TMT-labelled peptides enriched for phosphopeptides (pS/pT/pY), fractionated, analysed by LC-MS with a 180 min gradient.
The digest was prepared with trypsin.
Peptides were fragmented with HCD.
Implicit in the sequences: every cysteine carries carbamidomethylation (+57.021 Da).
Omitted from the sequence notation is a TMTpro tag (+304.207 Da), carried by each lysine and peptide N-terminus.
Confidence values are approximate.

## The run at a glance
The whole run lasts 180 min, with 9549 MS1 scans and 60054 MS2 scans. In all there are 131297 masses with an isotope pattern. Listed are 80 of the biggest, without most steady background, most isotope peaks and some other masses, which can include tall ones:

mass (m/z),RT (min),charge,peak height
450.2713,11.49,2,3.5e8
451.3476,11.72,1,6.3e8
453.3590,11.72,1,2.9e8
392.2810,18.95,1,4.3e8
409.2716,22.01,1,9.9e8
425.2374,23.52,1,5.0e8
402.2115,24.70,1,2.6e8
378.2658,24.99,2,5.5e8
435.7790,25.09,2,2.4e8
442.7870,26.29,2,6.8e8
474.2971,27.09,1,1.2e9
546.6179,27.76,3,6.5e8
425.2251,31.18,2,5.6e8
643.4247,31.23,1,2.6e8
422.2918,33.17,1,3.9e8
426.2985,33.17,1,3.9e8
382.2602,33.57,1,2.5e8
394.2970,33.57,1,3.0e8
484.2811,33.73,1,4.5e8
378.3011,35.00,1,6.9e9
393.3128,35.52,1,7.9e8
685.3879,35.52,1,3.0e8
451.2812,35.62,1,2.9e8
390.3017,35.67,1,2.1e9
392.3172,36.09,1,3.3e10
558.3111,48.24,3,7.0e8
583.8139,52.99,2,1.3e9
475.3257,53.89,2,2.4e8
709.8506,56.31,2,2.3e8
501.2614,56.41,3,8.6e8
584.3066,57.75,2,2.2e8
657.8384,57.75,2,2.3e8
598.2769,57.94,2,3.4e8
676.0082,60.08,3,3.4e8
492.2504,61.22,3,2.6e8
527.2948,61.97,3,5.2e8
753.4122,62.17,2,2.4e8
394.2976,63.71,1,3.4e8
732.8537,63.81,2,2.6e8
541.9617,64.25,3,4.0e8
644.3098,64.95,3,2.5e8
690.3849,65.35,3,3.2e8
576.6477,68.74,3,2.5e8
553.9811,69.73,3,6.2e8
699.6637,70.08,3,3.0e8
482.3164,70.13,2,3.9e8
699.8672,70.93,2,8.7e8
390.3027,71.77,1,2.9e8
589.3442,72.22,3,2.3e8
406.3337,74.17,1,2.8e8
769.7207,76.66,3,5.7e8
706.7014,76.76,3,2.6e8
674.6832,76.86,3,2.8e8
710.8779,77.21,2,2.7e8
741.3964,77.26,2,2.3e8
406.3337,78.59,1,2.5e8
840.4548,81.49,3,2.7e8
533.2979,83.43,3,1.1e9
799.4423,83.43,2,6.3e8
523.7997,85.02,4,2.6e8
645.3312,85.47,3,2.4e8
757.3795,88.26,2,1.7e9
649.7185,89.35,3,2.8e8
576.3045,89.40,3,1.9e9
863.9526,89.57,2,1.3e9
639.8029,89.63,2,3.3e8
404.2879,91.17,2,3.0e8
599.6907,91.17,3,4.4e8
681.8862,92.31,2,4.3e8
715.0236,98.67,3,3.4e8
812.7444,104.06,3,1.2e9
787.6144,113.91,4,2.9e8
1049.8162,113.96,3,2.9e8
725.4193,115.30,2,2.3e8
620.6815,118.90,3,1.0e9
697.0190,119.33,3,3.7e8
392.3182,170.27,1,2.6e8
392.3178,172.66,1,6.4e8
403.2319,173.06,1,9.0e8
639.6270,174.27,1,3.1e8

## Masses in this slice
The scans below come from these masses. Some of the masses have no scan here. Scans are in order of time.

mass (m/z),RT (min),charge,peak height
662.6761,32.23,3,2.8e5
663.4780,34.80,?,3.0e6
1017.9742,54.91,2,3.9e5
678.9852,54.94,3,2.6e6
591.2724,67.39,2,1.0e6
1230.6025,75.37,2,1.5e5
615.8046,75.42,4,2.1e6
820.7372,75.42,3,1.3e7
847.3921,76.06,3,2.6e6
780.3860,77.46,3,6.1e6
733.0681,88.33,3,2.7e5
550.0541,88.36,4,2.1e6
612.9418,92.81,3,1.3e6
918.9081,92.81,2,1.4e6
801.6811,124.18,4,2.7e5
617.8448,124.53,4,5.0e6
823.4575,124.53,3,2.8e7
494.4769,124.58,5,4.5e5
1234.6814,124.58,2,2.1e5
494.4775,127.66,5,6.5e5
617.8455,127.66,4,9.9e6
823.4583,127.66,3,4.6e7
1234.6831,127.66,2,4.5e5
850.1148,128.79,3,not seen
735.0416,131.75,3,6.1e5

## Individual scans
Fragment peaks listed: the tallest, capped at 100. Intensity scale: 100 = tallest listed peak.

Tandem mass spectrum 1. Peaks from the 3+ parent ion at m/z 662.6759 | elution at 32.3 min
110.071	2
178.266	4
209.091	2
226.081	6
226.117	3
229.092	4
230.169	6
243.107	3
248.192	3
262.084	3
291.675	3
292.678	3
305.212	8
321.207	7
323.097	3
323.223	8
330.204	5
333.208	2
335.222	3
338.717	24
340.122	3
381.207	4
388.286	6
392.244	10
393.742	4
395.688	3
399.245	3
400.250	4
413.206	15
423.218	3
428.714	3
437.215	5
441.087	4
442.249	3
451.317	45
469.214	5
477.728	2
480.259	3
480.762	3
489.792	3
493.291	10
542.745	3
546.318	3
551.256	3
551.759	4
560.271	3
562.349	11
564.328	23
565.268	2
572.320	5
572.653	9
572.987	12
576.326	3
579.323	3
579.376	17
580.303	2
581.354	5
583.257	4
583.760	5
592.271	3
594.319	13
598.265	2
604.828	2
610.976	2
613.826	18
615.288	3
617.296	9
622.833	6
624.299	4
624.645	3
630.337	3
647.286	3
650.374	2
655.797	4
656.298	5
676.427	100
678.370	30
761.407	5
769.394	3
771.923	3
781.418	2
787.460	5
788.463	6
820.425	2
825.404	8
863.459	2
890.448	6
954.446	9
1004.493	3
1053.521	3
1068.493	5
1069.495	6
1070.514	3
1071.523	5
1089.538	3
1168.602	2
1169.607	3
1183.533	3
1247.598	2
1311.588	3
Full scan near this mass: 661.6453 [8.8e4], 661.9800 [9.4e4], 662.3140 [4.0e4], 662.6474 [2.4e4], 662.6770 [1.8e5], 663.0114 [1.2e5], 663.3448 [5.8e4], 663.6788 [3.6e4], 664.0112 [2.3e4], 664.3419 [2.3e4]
Hits:
* STANM[Oxidation]ENNQPQK (confident)
Peak identities: y1 (451.32), y2 (579.38), y3 (676.43), y3^2 (338.72), b1 (392.24), b2 (493.29), b3 (564.33), b4 (678.37), b5 (825.40), b6 (954.45), b7 (1068.49), y2-17 (562.35), y3-17^2 (330.20), y4-17 (787.46), b3-18 (546.32), b5-64 (761.41), b6-64 (890.45), b7-64 (1004.49), a4 (650.37), int. QP (226.12), int. NN (229.09), int. NQ (243.11), int. NM[Oxidation] (262.08), intact tag (305.21), b7+i (1069.50)

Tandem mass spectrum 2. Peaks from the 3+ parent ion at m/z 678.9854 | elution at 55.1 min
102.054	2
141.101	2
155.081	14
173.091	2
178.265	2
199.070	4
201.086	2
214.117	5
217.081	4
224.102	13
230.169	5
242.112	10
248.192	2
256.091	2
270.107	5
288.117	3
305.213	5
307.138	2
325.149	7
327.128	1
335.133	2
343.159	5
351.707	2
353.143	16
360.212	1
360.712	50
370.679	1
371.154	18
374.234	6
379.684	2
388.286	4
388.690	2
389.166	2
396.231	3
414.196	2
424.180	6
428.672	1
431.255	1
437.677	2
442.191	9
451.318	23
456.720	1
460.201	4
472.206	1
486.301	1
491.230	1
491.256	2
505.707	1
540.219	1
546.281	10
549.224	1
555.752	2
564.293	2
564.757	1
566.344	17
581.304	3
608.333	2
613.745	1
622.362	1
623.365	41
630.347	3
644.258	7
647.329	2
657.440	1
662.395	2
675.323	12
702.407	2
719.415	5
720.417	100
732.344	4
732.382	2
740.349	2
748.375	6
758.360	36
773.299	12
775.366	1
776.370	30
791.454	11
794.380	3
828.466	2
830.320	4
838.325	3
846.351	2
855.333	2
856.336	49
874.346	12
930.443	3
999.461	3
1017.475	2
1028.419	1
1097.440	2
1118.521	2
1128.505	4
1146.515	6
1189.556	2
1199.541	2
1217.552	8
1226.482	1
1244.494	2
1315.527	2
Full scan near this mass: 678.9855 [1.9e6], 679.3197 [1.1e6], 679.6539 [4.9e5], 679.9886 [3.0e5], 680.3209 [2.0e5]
Hits:
* S[Phospho]GDETPGSEAPGDK (confident)
Peak identities: y1 (451.32), y2 (566.34), y3 (623.37), y4 (720.42), y4^2 (360.71), y5 (791.45), y5^2 (396.23), y9^2 (581.30), b1 (472.21), b3 (644.26), b4 (773.30), b5 (874.35), b7 (1028.42), b9 (1244.49), b10 (1315.53), y4-18 (702.41), y4-18^2 (351.71), b2-98 (431.26), b3-98 (546.28), b4-98 (675.32), b5-98 (776.37), b5-18 (856.34), b7-98 (930.44), b8-98 (1017.48), b8-18 (1097.44), b9-98 (1146.52), b9-18 (1226.48), b10-98 (1217.55), a5 (846.35), int. PG (155.08), int. EA-28 (173.09), int. SE-18 (199.07), int. EA (201.09), int. SE (217.08), int. PGS-18 (224.10), int. PGS (242.11), int. PGD (270.11), int. SEA (288.12), int. TPGS (343.16), int. PGSE (371.15), int. PGSEA (442.19), imm(E) (102.05), intact tag (305.21)

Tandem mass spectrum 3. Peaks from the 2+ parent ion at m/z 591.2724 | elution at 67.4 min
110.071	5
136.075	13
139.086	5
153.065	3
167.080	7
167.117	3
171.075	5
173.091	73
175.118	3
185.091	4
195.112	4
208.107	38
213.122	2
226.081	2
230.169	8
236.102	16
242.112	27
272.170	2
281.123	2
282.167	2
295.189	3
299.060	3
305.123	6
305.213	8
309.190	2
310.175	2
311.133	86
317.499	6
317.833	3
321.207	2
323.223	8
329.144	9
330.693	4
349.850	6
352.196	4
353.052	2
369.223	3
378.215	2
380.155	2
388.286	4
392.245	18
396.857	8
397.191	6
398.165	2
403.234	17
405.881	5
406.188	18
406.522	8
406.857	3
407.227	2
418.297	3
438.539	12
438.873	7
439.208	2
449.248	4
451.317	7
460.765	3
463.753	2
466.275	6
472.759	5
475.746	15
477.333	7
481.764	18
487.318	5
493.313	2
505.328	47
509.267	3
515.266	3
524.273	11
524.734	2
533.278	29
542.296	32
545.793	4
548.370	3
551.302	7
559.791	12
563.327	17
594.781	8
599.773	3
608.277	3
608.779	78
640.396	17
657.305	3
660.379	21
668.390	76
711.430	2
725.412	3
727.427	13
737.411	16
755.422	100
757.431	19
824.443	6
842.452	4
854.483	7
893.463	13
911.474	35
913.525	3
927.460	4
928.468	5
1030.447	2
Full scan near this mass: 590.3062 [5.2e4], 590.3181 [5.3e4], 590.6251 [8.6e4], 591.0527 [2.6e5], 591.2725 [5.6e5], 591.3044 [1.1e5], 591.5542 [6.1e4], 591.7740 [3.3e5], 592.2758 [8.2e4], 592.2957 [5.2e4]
Hits:
* SLYSSS[Phospho]PG (confident)
Peak identities: y2 (173.09), b1 (392.25), b2 (505.33), b3 (668.39), b4 (755.42), b5 (842.45), y3-98 (242.11), y4-98 (329.14), b2-18 (487.32), b4-18 (737.41), b5-18 (824.44), b6-98 (911.47), a2 (477.33), a3 (640.40), a4 (727.43), imm(Y) (136.08), intact tag (305.21)

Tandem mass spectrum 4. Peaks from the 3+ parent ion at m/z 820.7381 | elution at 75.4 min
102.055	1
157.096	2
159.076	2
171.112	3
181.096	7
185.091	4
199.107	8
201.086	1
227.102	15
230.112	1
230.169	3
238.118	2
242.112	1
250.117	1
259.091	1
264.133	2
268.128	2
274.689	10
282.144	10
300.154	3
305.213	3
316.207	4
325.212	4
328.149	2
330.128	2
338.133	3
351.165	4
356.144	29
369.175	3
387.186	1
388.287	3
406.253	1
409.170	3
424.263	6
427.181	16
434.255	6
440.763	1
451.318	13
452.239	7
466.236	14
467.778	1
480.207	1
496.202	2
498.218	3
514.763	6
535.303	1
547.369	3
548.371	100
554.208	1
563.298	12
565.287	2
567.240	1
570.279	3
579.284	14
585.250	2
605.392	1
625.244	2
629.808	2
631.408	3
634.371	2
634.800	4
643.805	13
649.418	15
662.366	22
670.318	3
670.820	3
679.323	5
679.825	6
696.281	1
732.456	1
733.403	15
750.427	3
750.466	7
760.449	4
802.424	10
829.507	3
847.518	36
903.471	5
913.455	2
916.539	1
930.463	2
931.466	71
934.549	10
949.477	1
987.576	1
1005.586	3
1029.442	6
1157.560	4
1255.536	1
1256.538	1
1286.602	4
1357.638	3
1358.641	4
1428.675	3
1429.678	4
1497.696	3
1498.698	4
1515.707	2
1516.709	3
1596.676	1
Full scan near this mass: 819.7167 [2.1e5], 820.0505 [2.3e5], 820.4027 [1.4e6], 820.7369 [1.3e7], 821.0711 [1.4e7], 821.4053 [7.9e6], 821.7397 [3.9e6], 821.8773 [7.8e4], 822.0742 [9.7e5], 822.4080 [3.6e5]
Hits:
* EEVAS[Phospho]EPEEAASPTTPK (confident)
Peak identities: y1 (451.32), y2 (548.37), y2^2 (274.69), y3 (649.42), y3^2 (325.21), y4 (750.47), y5 (847.52), y5^2 (424.26), y6 (934.55), y6^2 (467.78), y7 (1005.59), b1 (434.26), b2 (563.30), b3 (662.37), b4 (733.40), b6 (1029.44), b8 (1255.54), y3-18 (631.41), y3-18^2 (316.21), y4-18 (732.46), y5-18 (829.51), y6-18 (916.54), y7-18 (987.58), b5-98 (802.42), b6-98 (931.47), b8-98 (1157.56), b9-98 (1286.60), b10-98 (1357.64), b11-98 (1428.68), b12-98 (1515.71), a2 (535.30), a3 (634.37), int. SP-28 (157.10), int. AS (159.08), int. VA (171.11), int. PT-18 (181.10), int. SP (185.09), int. PT (199.11), int. EA (201.09), int. EP (227.10), int. AAS (230.11), int. EE (259.09), int. EVA-18 (282.14), int. EVA (300.15), int. EEA (330.13), int. EPE-18 (338.13), int. EPE (356.14), int. SPTT (387.19), int. PEEA (427.18), int. PEEAA (498.22), int. PEEAAS (585.25), imm(E) (102.06), intact tag (305.21), b8+i (1256.54), b10-98+i (1358.64), b11-98+i (1429.68), b12-98+i (1516.71)

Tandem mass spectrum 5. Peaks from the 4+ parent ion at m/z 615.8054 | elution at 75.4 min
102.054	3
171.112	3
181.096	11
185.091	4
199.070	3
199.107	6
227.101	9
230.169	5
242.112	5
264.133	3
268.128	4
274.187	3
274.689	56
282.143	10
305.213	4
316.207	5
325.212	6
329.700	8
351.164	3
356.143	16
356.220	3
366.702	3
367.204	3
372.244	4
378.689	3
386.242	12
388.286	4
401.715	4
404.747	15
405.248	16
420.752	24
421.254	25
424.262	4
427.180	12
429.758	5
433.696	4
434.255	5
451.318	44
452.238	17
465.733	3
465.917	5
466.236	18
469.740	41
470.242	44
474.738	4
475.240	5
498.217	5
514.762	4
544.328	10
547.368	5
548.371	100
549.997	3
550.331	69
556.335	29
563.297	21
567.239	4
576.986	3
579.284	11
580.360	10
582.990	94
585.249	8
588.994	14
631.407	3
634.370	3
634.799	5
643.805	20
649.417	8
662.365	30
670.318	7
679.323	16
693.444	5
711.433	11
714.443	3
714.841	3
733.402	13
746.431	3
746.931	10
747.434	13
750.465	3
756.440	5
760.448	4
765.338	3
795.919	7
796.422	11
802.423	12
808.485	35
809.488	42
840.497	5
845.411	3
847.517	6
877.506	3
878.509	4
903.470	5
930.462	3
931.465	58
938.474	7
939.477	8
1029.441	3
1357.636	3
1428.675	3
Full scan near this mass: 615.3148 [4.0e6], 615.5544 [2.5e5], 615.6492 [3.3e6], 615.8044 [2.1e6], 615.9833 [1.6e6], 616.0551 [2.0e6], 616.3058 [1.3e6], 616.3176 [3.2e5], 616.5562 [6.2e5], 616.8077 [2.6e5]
The same neutral mass as scan 4, in a different charge state and at about the same time. Shared peaks include that scan's y1, y2, y2^2, y3, y3^2, y4, y5 and y5^2.
Hits:
* EEVAS[Phospho]EPEEAASPTTPK (confident)
Peak identities: y1 (451.32), y2 (548.37), y2^2 (274.69), y3 (649.42), y3^2 (325.21), y4 (750.47), y5 (847.52), y5^2 (424.26), b1 (434.26), b2 (563.30), b3 (662.37), b4 (733.40), b6 (1029.44), y3-18 (631.41), y3-18^2 (316.21), b5-98 (802.42), b6-98 (931.47), b10-98 (1357.64), b11-98 (1428.68), a3 (634.37), int. EPE (356.14), int. PEEA (427.18), int. PEEAA (498.22), int. PEEAAS (585.25), imm(E) (102.05), intact tag (305.21)

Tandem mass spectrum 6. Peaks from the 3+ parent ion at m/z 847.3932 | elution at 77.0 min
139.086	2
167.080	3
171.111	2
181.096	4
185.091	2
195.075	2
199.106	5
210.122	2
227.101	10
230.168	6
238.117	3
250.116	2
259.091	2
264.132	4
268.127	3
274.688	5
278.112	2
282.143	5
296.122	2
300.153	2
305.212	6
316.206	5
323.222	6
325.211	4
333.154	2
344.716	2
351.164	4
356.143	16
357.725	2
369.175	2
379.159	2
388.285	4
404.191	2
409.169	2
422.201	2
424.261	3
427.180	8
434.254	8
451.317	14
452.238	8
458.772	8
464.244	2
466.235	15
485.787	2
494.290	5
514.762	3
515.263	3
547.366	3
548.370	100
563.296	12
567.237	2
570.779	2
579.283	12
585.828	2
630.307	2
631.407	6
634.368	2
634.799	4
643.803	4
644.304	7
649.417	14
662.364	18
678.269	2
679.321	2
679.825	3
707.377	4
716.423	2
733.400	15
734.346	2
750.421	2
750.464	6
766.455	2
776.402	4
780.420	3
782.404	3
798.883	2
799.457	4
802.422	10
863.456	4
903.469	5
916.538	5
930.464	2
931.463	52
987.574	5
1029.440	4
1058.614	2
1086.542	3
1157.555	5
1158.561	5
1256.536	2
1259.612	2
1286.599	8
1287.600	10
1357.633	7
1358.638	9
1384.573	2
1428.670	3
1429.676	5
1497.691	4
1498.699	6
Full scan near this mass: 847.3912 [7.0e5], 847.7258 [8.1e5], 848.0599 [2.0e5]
Relative to scan 5, this peptide measures about 79.97 Da heavier. The peaks in common include that scan's b6, y1, y2, y2^2, y3, y3^2, y4 and y5^2.
Hits:
* EEVAS[Phospho]EPEEAAS[Phospho]PTTPK (confident)
Peak identities: y1 (451.32), y2 (548.37), y2^2 (274.69), y3 (649.42), y3^2 (325.21), y4 (750.46), y5^2 (424.26), b1 (434.25), b2 (563.30), b3 (662.36), b4 (733.40), b6 (1029.44), b9 (1384.57), y3-18 (631.41), y3-18^2 (316.21), y6-98 (916.54), y6-98^2 (458.77), y7-98 (987.57), y7-98^2 (494.29), y8-98 (1058.61), y9-17^2 (634.80), y11-98^2 (707.38), b5-98 (802.42), b6-98 (931.46), b8-98 (1157.56), b9-98 (1286.60), b10-98 (1357.63), b11-98 (1428.67), a3 (634.37), int. VA (171.11), int. PT-18 (181.10), int. PT (199.11), int. EP (227.10), int. EE (259.09), int. EVA-18 (282.14), int. EVA (300.15), int. EPE (356.14), int. PEEA (427.18), intact tag (305.21), b8-98+i (1158.56), b9-98+i (1287.60), b10-98+i (1358.64), b11-98+i (1429.68)

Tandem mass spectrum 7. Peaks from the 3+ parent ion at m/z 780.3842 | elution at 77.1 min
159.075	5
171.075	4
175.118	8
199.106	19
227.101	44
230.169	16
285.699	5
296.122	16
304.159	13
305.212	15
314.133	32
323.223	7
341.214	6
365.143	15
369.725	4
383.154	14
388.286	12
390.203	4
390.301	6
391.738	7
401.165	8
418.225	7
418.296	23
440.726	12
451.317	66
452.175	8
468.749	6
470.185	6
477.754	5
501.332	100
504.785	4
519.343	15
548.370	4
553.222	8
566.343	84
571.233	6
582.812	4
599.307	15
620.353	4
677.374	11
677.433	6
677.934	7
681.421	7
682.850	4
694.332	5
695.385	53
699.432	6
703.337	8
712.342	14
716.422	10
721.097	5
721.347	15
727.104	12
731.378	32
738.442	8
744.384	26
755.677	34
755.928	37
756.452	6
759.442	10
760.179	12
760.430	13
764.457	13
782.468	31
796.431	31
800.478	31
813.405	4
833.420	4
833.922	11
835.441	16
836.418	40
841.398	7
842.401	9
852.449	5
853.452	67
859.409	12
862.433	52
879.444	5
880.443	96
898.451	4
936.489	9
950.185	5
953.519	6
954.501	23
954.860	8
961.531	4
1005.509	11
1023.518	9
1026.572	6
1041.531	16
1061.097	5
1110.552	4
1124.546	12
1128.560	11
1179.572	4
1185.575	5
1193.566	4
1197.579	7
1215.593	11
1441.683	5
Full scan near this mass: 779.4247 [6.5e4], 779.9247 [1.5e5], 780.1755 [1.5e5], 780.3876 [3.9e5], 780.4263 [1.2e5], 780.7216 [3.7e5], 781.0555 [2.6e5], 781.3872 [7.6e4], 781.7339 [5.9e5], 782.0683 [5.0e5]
Hits:
* LT[Phospho]PTTPESSSTGTEDK (fairly confident)
* LTPT[Phospho]TPESSSTGTEDK (doubtful)
* LTPTT[Phospho]PESSSTGTEDK (doubtful)
The site of the modification is ambiguous.
Peak identities under the best match: y1 (451.32), y2 (566.34), y3 (695.39), y4 (796.43), y5 (853.45), y6 (954.50), y6^2 (477.75), y7 (1041.53), y8 (1128.56), y9 (1215.59), y11 (1441.68), y11^2 (721.35), b1 (418.30), b2 (599.31), b5 (898.45), b7 (1124.55), y3-18 (677.37), y4-17^2 (390.20), y5-18 (835.44), y5-17 (836.42), y5-18^2 (418.23), y6-18 (936.49), y6-18^2 (468.75), y7-18 (1023.52), y8-18 (1110.55), y9-18 (1197.58), y11-18^2 (712.34), b2-98 (501.33), b4-98 (699.43), b5-98 (800.48), b5-18 (880.44), b7-98 (1026.57), b8-18 (1193.57), a1 (390.30), int. TG (159.08), int. PT (199.11), int. PE (227.10), int. PES-18 (296.12), int. PES (314.13), int. PESS (401.17), intact tag (305.21)

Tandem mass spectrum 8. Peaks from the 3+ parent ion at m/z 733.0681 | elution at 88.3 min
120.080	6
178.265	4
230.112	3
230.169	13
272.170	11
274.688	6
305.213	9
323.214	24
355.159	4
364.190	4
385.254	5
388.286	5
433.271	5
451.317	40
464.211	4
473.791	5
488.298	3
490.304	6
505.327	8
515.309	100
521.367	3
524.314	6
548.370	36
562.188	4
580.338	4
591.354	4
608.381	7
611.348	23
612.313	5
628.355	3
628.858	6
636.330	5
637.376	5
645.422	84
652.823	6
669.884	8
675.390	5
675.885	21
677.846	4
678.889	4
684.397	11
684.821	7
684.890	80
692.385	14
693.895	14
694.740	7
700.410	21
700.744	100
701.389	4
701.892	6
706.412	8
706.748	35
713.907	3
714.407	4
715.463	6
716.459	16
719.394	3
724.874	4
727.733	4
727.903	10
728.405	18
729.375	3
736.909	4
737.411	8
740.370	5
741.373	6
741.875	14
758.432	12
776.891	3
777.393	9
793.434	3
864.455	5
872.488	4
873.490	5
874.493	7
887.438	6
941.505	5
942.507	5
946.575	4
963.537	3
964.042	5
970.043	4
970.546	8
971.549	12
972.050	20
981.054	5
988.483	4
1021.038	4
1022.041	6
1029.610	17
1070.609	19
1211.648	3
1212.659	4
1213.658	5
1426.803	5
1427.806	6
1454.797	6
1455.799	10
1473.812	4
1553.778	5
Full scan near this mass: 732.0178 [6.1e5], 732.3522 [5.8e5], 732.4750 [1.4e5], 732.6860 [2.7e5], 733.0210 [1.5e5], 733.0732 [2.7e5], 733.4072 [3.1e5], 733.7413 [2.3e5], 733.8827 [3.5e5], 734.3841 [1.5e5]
Hits:
* FRPLQT[Phospho]PEQAPPK (confident)
Peak identities: y1 (451.32), y2 (548.37), y2^2 (274.69), y3 (645.42), y3^2 (323.21), y4 (716.46), y7 (1070.61), b2 (608.38), b5 (946.58), b5^2 (473.79), b9^2 (741.37), b10^2 (776.89), y12-18^2 (864.46), b2-17 (591.35), b6-98 (1029.61), b6-98^2 (515.31), b8-98^2 (628.36), b9-98^2 (692.39), b10-98 (1454.80), b10-98^2 (727.90), precursor-98^3 (700.41), int. PEQ (355.16), imm(F) (120.08), intact tag (305.21), b10-98+i (1455.80)

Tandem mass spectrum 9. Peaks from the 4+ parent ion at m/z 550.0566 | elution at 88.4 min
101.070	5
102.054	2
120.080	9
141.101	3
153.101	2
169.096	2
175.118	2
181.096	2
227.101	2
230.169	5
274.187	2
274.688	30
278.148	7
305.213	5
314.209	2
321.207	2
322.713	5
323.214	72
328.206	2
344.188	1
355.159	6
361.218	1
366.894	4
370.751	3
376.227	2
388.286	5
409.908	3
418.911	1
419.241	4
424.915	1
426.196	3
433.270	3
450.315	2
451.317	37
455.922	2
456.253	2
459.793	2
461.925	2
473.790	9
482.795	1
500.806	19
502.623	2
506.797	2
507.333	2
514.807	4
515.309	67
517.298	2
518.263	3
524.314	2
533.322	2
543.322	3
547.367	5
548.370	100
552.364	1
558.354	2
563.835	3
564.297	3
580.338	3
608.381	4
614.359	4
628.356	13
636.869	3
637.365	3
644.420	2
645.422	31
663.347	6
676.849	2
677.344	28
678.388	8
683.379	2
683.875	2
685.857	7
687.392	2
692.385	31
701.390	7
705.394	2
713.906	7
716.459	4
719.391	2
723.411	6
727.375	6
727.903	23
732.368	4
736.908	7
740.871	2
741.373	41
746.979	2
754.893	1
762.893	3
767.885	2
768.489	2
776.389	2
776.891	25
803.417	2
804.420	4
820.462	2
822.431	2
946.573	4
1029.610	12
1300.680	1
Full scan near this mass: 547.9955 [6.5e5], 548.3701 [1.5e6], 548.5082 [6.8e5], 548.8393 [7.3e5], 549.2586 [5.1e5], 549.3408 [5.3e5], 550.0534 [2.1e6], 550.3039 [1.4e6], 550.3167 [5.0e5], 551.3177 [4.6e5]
Same neutral mass as scan 8, in a different charge state and at about the same time. Recurring here: that scan's b9^2, b10^2, y1, y2, y2^2, y3, y3^2 and y4.
Hits:
* FRPLQT[Phospho]PEQAPPK (confident)
Peak identities: y1 (451.32), y2 (548.37), y2^2 (274.69), y3 (645.42), y3^2 (323.21), y4 (716.46), b2 (608.38), b5 (946.57), b5^2 (473.79), b6^2 (564.30), b8^2 (677.34), b9^2 (741.37), b10^2 (776.89), b6-98 (1029.61), b6-98^2 (515.31), b7-98^2 (563.84), b8-98^2 (628.36), b9-98^2 (692.39), b9-18^2 (732.37), b10-98^2 (727.90), b10-18^2 (767.89), int. AP-28 (141.10), int. AP (169.10), int. PE (227.10), int. PEQ (355.16), int. PEQA (426.20), imm(Q) (101.07), imm(E) (102.05), imm(F) (120.08), intact tag (305.21)

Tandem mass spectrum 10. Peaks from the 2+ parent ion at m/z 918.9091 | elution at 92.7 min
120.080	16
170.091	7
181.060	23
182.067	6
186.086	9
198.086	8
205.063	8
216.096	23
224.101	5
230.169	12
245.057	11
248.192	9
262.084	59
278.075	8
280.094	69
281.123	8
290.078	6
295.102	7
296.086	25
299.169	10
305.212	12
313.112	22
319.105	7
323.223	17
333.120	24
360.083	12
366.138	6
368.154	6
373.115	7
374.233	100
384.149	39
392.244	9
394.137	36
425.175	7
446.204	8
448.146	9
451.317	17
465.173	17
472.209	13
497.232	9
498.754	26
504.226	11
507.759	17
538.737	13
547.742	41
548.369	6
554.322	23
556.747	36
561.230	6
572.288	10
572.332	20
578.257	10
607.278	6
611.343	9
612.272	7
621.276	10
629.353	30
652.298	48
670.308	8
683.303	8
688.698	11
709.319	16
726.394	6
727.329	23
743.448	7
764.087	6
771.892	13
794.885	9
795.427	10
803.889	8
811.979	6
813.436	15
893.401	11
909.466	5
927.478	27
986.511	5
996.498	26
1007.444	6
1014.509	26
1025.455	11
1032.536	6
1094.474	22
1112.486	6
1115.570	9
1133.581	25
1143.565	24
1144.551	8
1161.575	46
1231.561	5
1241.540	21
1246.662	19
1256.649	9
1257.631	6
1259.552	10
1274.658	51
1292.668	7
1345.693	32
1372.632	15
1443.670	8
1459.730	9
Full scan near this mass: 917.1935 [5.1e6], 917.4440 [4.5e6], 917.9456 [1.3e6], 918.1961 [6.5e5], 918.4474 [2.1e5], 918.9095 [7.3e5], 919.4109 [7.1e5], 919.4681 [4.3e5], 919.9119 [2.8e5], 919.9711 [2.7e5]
Hits:
* S[Phospho]PTGPSNSFLANM[Oxidation]GG (confident)
Peak identities: y3 (280.09), y4 (394.14), y5 (465.17), y6 (578.26), b1 (472.21), b3 (670.31), b4 (727.33), b7 (1025.46), b8 (1112.49), b9 (1259.55), b10 (1372.63), b11 (1443.67), y3-64 (216.10), y3-18 (262.08), y5-17 (448.15), y6-17 (561.23), b3-98 (572.33), b3-18 (652.30), b4-98 (629.35), b4-18 (709.32), b6-98 (813.44), b6-18 (893.40), b7-98 (927.48), b7-18 (1007.44), b8-98 (1014.51), b8-18 (1094.47), b9-98 (1161.58), b9-18 (1241.54), b10-98 (1274.66), b11-98 (1345.69), b12-98 (1459.73), a9 (1231.56), int. LAN (299.17), int. NM[Oxidation]G (319.11), int. ANM[Oxidation] (333.12), int. LANM[Oxidation] (446.20), imm(F) (120.08), intact tag (305.21)

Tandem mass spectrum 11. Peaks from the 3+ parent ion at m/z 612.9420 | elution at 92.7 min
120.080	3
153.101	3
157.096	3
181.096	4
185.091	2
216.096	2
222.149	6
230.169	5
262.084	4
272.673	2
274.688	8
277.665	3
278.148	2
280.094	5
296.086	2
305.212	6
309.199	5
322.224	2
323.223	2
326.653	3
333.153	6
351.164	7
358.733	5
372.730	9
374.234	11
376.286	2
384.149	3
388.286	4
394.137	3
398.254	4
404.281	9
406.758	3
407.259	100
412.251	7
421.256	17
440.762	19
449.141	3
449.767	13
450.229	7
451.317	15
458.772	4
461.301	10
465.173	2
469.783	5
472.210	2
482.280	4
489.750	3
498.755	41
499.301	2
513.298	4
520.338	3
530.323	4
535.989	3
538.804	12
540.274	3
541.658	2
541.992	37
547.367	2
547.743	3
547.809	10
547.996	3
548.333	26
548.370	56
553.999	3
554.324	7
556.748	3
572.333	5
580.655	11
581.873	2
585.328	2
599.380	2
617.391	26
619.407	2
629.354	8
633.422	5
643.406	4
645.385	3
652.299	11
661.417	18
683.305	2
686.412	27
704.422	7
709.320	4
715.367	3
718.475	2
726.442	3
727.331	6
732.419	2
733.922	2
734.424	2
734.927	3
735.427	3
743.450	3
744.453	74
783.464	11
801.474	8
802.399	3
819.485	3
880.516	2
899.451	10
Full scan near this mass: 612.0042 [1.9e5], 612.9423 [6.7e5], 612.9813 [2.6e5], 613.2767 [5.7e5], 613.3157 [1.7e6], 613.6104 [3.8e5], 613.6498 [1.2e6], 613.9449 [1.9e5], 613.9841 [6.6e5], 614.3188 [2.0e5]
Same neutral mass as scan 10, at another charge and at about the same time. The peaks in common include scan 10's b1, b4, y3, y4 and y5.
Hits:
* S[Phospho]PTGPSNSFLANM[Oxidation]GG (fairly confident)
Peak identities: y3 (280.09), y4 (394.14), y5 (465.17), b1 (472.21), b4 (727.33), y3-64 (216.10), y3-18 (262.08), b3-98 (572.33), b3-18 (652.30), b4-98 (629.35), b4-18 (709.32), imm(F) (120.08), intact tag (305.21)

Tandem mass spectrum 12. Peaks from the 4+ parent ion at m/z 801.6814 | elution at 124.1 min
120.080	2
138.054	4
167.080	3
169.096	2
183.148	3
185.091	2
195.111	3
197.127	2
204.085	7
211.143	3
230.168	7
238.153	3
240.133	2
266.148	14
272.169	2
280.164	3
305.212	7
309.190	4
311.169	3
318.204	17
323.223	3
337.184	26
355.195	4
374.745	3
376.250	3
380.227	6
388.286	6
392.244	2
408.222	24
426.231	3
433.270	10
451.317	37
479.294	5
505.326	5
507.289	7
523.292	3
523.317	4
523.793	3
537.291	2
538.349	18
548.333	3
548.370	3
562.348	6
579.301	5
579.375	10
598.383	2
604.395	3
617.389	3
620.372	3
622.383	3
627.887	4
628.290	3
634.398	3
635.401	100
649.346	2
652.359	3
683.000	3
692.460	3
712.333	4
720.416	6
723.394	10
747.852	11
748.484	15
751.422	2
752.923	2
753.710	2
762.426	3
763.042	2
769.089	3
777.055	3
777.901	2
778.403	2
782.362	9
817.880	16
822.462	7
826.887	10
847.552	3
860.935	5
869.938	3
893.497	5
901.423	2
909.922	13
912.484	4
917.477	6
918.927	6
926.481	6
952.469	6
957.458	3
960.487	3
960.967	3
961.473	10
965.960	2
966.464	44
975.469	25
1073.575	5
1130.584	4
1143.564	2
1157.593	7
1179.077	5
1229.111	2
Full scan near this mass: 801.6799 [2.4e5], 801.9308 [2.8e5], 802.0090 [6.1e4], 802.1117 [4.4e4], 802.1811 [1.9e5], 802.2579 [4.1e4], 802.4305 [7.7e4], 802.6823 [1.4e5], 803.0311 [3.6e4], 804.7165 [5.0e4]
Hits:
* QPSWERS[Phospho]PAASAPSLPPAAAVLPSK (leaning)
* QPS[Phospho]WERSPAASAPSLPPAAAVLPSK (doubtful)
The site of the modification is ambiguous.
Peak identities under the best match: y1 (451.32), y2 (538.35), y3 (635.40), y3^2 (318.20), y4 (748.48), y4^2 (374.75), y5 (847.55), y10^2 (627.89), b1 (433.27), b7^2 (628.29), b9^2 (712.33), b10^2 (747.85), b12^2 (826.89), b14^2 (918.93), b15^2 (975.47), b19^2 (1143.56), b20^2 (1179.08), y3-18 (617.39), b7-98 (1157.59), b7-98^2 (579.30), b11-18^2 (782.36), b12-98^2 (777.90), b12-18^2 (817.88), b14-98^2 (869.94), b14-18^2 (909.92), b15-98^2 (926.48), b15-18^2 (966.46), int. PS-18 (167.08), int. PA (169.10), int. LP-28 (183.15), int. PS (185.09), int. PP (195.11), int. LP (211.14), int. PAA (240.13), int. PPA (266.15), int. PAAA (311.17), int. PPAA (337.18), int. PPAAA (408.22), int. PPAAAV (507.29), int. PAAAVL (523.32), intact tag (305.21), b12-98^2+i (778.40)

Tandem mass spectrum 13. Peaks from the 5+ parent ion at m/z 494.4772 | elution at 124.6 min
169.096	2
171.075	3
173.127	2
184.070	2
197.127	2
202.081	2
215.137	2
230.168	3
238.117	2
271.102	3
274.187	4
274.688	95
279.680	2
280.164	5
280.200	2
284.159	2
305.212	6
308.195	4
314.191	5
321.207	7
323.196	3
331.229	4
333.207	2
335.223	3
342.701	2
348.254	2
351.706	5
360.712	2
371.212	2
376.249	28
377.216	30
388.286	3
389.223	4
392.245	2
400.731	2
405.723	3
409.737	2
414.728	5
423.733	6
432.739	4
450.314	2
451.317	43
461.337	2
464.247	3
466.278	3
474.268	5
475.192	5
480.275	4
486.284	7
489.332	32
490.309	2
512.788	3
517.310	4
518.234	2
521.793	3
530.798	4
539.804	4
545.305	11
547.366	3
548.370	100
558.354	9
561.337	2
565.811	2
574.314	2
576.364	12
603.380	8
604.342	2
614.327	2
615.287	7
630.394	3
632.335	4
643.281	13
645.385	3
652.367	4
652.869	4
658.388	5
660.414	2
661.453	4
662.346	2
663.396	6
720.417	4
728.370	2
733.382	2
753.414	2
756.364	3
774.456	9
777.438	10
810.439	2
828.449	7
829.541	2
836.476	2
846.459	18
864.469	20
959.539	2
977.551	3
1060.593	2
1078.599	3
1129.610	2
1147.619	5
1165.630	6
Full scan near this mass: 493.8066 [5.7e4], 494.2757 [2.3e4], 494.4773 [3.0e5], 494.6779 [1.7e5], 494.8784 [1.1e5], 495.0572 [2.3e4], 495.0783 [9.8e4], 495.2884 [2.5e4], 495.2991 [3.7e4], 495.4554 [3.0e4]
Hits:
* ALSSGGSITSPPLS[Phospho]PALPK (fairly confident)
Peak identities: y1 (451.32), y2 (548.37), y2^2 (274.69), y3 (661.45), y3^2 (331.23), y5 (829.54), y9^2 (652.37), y13^2 (846.46), b1 (376.25), b2 (489.33), b3 (576.36), b4 (663.40), b5 (720.42), b6 (777.44), b7 (864.47), b8 (977.55), b9 (1078.60), b10 (1165.63), y9-98^2 (603.38), b3-18 (558.35), b4-18 (645.39), b8-18 (959.54), b9-18 (1060.59), b10-18 (1147.62), a1 (348.25), a2 (461.34), a7 (836.48), int. PA (169.10), int. SGG-18 (184.07), int. IT-18 (197.13), int. SGG (202.08), int. IT (215.14), int. PPL (308.20), int. PPLS[Phospho] (475.19), int. PPLS[Phospho]PA (643.28), intact tag (305.21), y9^2+i (652.87)

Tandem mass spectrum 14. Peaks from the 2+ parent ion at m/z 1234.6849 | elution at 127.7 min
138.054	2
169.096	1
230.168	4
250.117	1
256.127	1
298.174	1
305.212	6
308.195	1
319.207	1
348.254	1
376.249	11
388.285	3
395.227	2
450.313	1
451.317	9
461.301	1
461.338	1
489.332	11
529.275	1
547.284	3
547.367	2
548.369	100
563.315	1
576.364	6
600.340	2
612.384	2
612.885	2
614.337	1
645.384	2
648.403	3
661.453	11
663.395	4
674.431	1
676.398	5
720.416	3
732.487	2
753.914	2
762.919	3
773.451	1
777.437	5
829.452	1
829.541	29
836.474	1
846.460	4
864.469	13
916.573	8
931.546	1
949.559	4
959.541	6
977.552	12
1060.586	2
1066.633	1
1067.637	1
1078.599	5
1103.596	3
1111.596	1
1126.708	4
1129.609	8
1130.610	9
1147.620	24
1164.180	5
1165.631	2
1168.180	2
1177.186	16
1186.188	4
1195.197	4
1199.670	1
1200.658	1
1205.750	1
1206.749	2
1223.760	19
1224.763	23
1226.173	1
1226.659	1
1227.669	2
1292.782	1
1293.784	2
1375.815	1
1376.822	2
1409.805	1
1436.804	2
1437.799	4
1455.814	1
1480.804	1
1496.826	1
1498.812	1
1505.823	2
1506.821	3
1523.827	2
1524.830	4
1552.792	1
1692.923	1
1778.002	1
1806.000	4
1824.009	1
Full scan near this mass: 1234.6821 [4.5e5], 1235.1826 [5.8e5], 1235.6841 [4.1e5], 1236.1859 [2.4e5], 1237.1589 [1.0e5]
The same neutral mass as scan 13, at another charge, but 3 min later. A modification may sit on another residue here, which would move the fragments between the two sites. Shared peaks include scan 13's b7, b8, b9, y1, y2, y3, y5 and y13^2.
Hits:
* ALSSGGSITS[Phospho]PPLSPALPK (confident)
Peak identities: y1 (451.32), y2 (548.37), y3 (661.45), y4 (732.49), y5 (829.54), y6 (916.57), y8 (1126.71), y9 (1223.76), y9^2 (612.38), y13^2 (846.46), b1 (376.25), b2 (489.33), b3 (576.36), b4 (663.40), b5 (720.42), b6 (777.44), b7 (864.47), b8 (977.55), b9 (1078.60), b13 (1552.79), y9-18 (1205.75), y10-98 (1292.78), b4-18 (645.38), b8-18 (959.54), b9-18 (1060.59), b10-98 (1147.62), a1 (348.25), a2 (461.34), a7 (836.47), a8 (949.56), precursor-17^2 (1226.17), int. PA (169.10), int. SPA (256.13), int. PLS (298.17), int. PPL (308.20), int. PPLS (395.23), int. PPLSPA (563.32), intact tag (305.21), y9^2+i (612.89), y9+i (1224.76), y10-98+i (1293.78)

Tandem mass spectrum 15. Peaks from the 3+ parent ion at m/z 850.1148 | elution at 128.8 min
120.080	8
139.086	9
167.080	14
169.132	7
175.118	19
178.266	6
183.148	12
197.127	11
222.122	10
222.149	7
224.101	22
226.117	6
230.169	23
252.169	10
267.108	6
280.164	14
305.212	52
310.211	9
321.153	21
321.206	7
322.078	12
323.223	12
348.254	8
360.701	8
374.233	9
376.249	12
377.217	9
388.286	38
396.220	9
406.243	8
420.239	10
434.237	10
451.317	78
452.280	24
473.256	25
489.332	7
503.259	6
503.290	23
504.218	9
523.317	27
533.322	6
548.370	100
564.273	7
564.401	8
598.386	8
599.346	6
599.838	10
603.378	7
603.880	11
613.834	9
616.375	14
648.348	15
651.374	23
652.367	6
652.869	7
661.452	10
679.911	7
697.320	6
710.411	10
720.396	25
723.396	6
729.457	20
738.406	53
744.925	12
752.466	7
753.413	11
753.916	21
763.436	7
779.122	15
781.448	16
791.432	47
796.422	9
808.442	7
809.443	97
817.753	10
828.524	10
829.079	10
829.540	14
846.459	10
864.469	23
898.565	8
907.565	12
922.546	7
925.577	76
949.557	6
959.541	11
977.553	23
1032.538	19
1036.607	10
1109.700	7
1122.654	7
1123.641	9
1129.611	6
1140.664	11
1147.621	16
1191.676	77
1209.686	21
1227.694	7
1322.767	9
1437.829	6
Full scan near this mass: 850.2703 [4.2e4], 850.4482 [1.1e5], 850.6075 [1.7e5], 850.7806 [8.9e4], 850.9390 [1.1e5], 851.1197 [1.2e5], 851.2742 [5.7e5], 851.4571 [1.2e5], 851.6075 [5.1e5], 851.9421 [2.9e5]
Relative to scan 14, the neutral mass is about 79.97 Da heavier. The peaks in common include that scan's b1, b2, b7, b8, y1, y2, y3 and y5. Shifted by that mass, divided by the ion's charge: scan 14's y9^2 to 652.37.
Hits:
* ALSSGGSITS[Phospho]PPLS[Phospho]PALPK (fairly confident)
* ALSSGGSIT[Phospho]SPPLS[Phospho]PALPK (doubtful)
The site of the modification is ambiguous.
Peak identities under the best match: y1 (451.32), y2 (548.37), y3 (661.45), y5 (829.54), y9^2 (652.37), b1 (376.25), b2 (489.33), b7 (864.47), b8 (977.55), y6-98 (898.57), y9-98^2 (603.38), b7-18 (846.46), b8-18 (959.54), b10-98 (1147.62), a1 (348.25), a8 (949.56), intact tag (305.21), y9^2+i (652.87)

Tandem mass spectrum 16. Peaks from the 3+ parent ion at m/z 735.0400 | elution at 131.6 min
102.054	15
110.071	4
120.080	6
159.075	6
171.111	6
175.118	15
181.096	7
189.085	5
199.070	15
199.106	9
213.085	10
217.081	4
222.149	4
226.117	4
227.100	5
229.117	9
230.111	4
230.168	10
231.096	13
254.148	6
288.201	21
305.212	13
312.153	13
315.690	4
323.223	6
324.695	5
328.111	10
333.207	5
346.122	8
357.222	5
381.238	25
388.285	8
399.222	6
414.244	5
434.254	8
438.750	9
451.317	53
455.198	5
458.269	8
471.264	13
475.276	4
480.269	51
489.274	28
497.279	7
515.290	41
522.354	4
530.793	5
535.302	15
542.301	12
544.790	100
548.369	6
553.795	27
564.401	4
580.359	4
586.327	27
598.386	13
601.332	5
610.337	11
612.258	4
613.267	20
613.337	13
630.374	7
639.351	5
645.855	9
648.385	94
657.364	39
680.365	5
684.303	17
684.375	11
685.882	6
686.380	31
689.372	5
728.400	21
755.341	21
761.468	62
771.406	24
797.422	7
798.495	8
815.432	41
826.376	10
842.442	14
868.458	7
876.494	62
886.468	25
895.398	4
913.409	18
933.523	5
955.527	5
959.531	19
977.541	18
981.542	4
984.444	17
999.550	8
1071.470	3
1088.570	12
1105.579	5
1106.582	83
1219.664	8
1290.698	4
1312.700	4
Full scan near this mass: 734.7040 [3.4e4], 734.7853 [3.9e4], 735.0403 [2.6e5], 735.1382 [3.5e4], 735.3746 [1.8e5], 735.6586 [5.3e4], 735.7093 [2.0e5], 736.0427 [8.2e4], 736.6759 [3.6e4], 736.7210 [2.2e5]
Hits:
* ETLLDTELASAAAGTS[Phospho]LR (confident)
Peak identities: y1 (175.12), y2 (288.20), y3 (455.20), y5 (613.27), y6 (684.30), y7 (755.34), y8 (826.38), y9 (913.41), y10 (984.44), b1 (434.25), b2 (535.30), b3 (648.39), b4 (761.47), b5 (876.49), b6 (977.54), b7 (1106.58), b8 (1219.66), b9 (1290.70), y3-98 (357.22), y4-98 (458.27), y5-98 (515.29), y6-98 (586.33), y7-98 (657.36), y8-98 (728.40), y9-98 (815.43), y9-18 (895.40), y10-98 (886.47), y11-98 (999.55), b3-18 (630.37), b6-18 (959.53), b7-18 (1088.57), int. AS (159.08), int. DT-28 (189.09), int. DT-18 (199.07), int. TE-18 (213.09), int. DT (217.08), int. LD (229.12), int. ASA (230.11), int. TE (231.10), int. DTE-18 (328.11), int. DTE (346.12), imm(E) (102.05), intact tag (305.21)

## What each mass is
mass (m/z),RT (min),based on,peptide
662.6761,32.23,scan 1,STANM[Oxidation]ENNQPQK
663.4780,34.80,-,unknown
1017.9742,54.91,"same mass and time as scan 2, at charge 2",S[Phospho]GDETPGSEAPGDK
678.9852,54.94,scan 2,S[Phospho]GDETPGSEAPGDK
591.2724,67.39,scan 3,SLYSSS[Phospho]PG
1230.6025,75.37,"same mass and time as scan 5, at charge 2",EEVAS[Phospho]EPEEAASPTTPK
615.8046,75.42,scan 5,EEVAS[Phospho]EPEEAASPTTPK
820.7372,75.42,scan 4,EEVAS[Phospho]EPEEAASPTTPK
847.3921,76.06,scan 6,EEVAS[Phospho]EPEEAAS[Phospho]PTTPK
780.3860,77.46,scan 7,LT[Phospho]PTTPESSSTGTEDK (site uncertain)
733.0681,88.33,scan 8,FRPLQT[Phospho]PEQAPPK
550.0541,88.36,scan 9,FRPLQT[Phospho]PEQAPPK
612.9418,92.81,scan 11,S[Phospho]PTGPSNSFLANM[Oxidation]GG
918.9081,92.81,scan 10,S[Phospho]PTGPSNSFLANM[Oxidation]GG
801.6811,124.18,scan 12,QPSWERS[Phospho]PAASAPSLPPAAAVLPSK (site uncertain)
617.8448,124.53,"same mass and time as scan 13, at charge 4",ALSSGGSITSPPLS[Phospho]PALPK
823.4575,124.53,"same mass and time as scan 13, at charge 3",ALSSGGSITSPPLS[Phospho]PALPK
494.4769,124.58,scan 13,ALSSGGSITSPPLS[Phospho]PALPK
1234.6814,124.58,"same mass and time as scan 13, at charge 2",ALSSGGSITSPPLS[Phospho]PALPK
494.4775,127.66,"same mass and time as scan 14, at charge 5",ALSSGGSITS[Phospho]PPLSPALPK
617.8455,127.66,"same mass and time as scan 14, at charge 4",ALSSGGSITS[Phospho]PPLSPALPK
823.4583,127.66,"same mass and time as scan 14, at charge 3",ALSSGGSITS[Phospho]PPLSPALPK
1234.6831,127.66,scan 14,ALSSGGSITS[Phospho]PPLSPALPK
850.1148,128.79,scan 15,ALSSGGSITS[Phospho]PPLS[Phospho]PALPK (site uncertain)
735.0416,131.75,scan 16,ETLLDTELASAAAGTS[Phospho]LR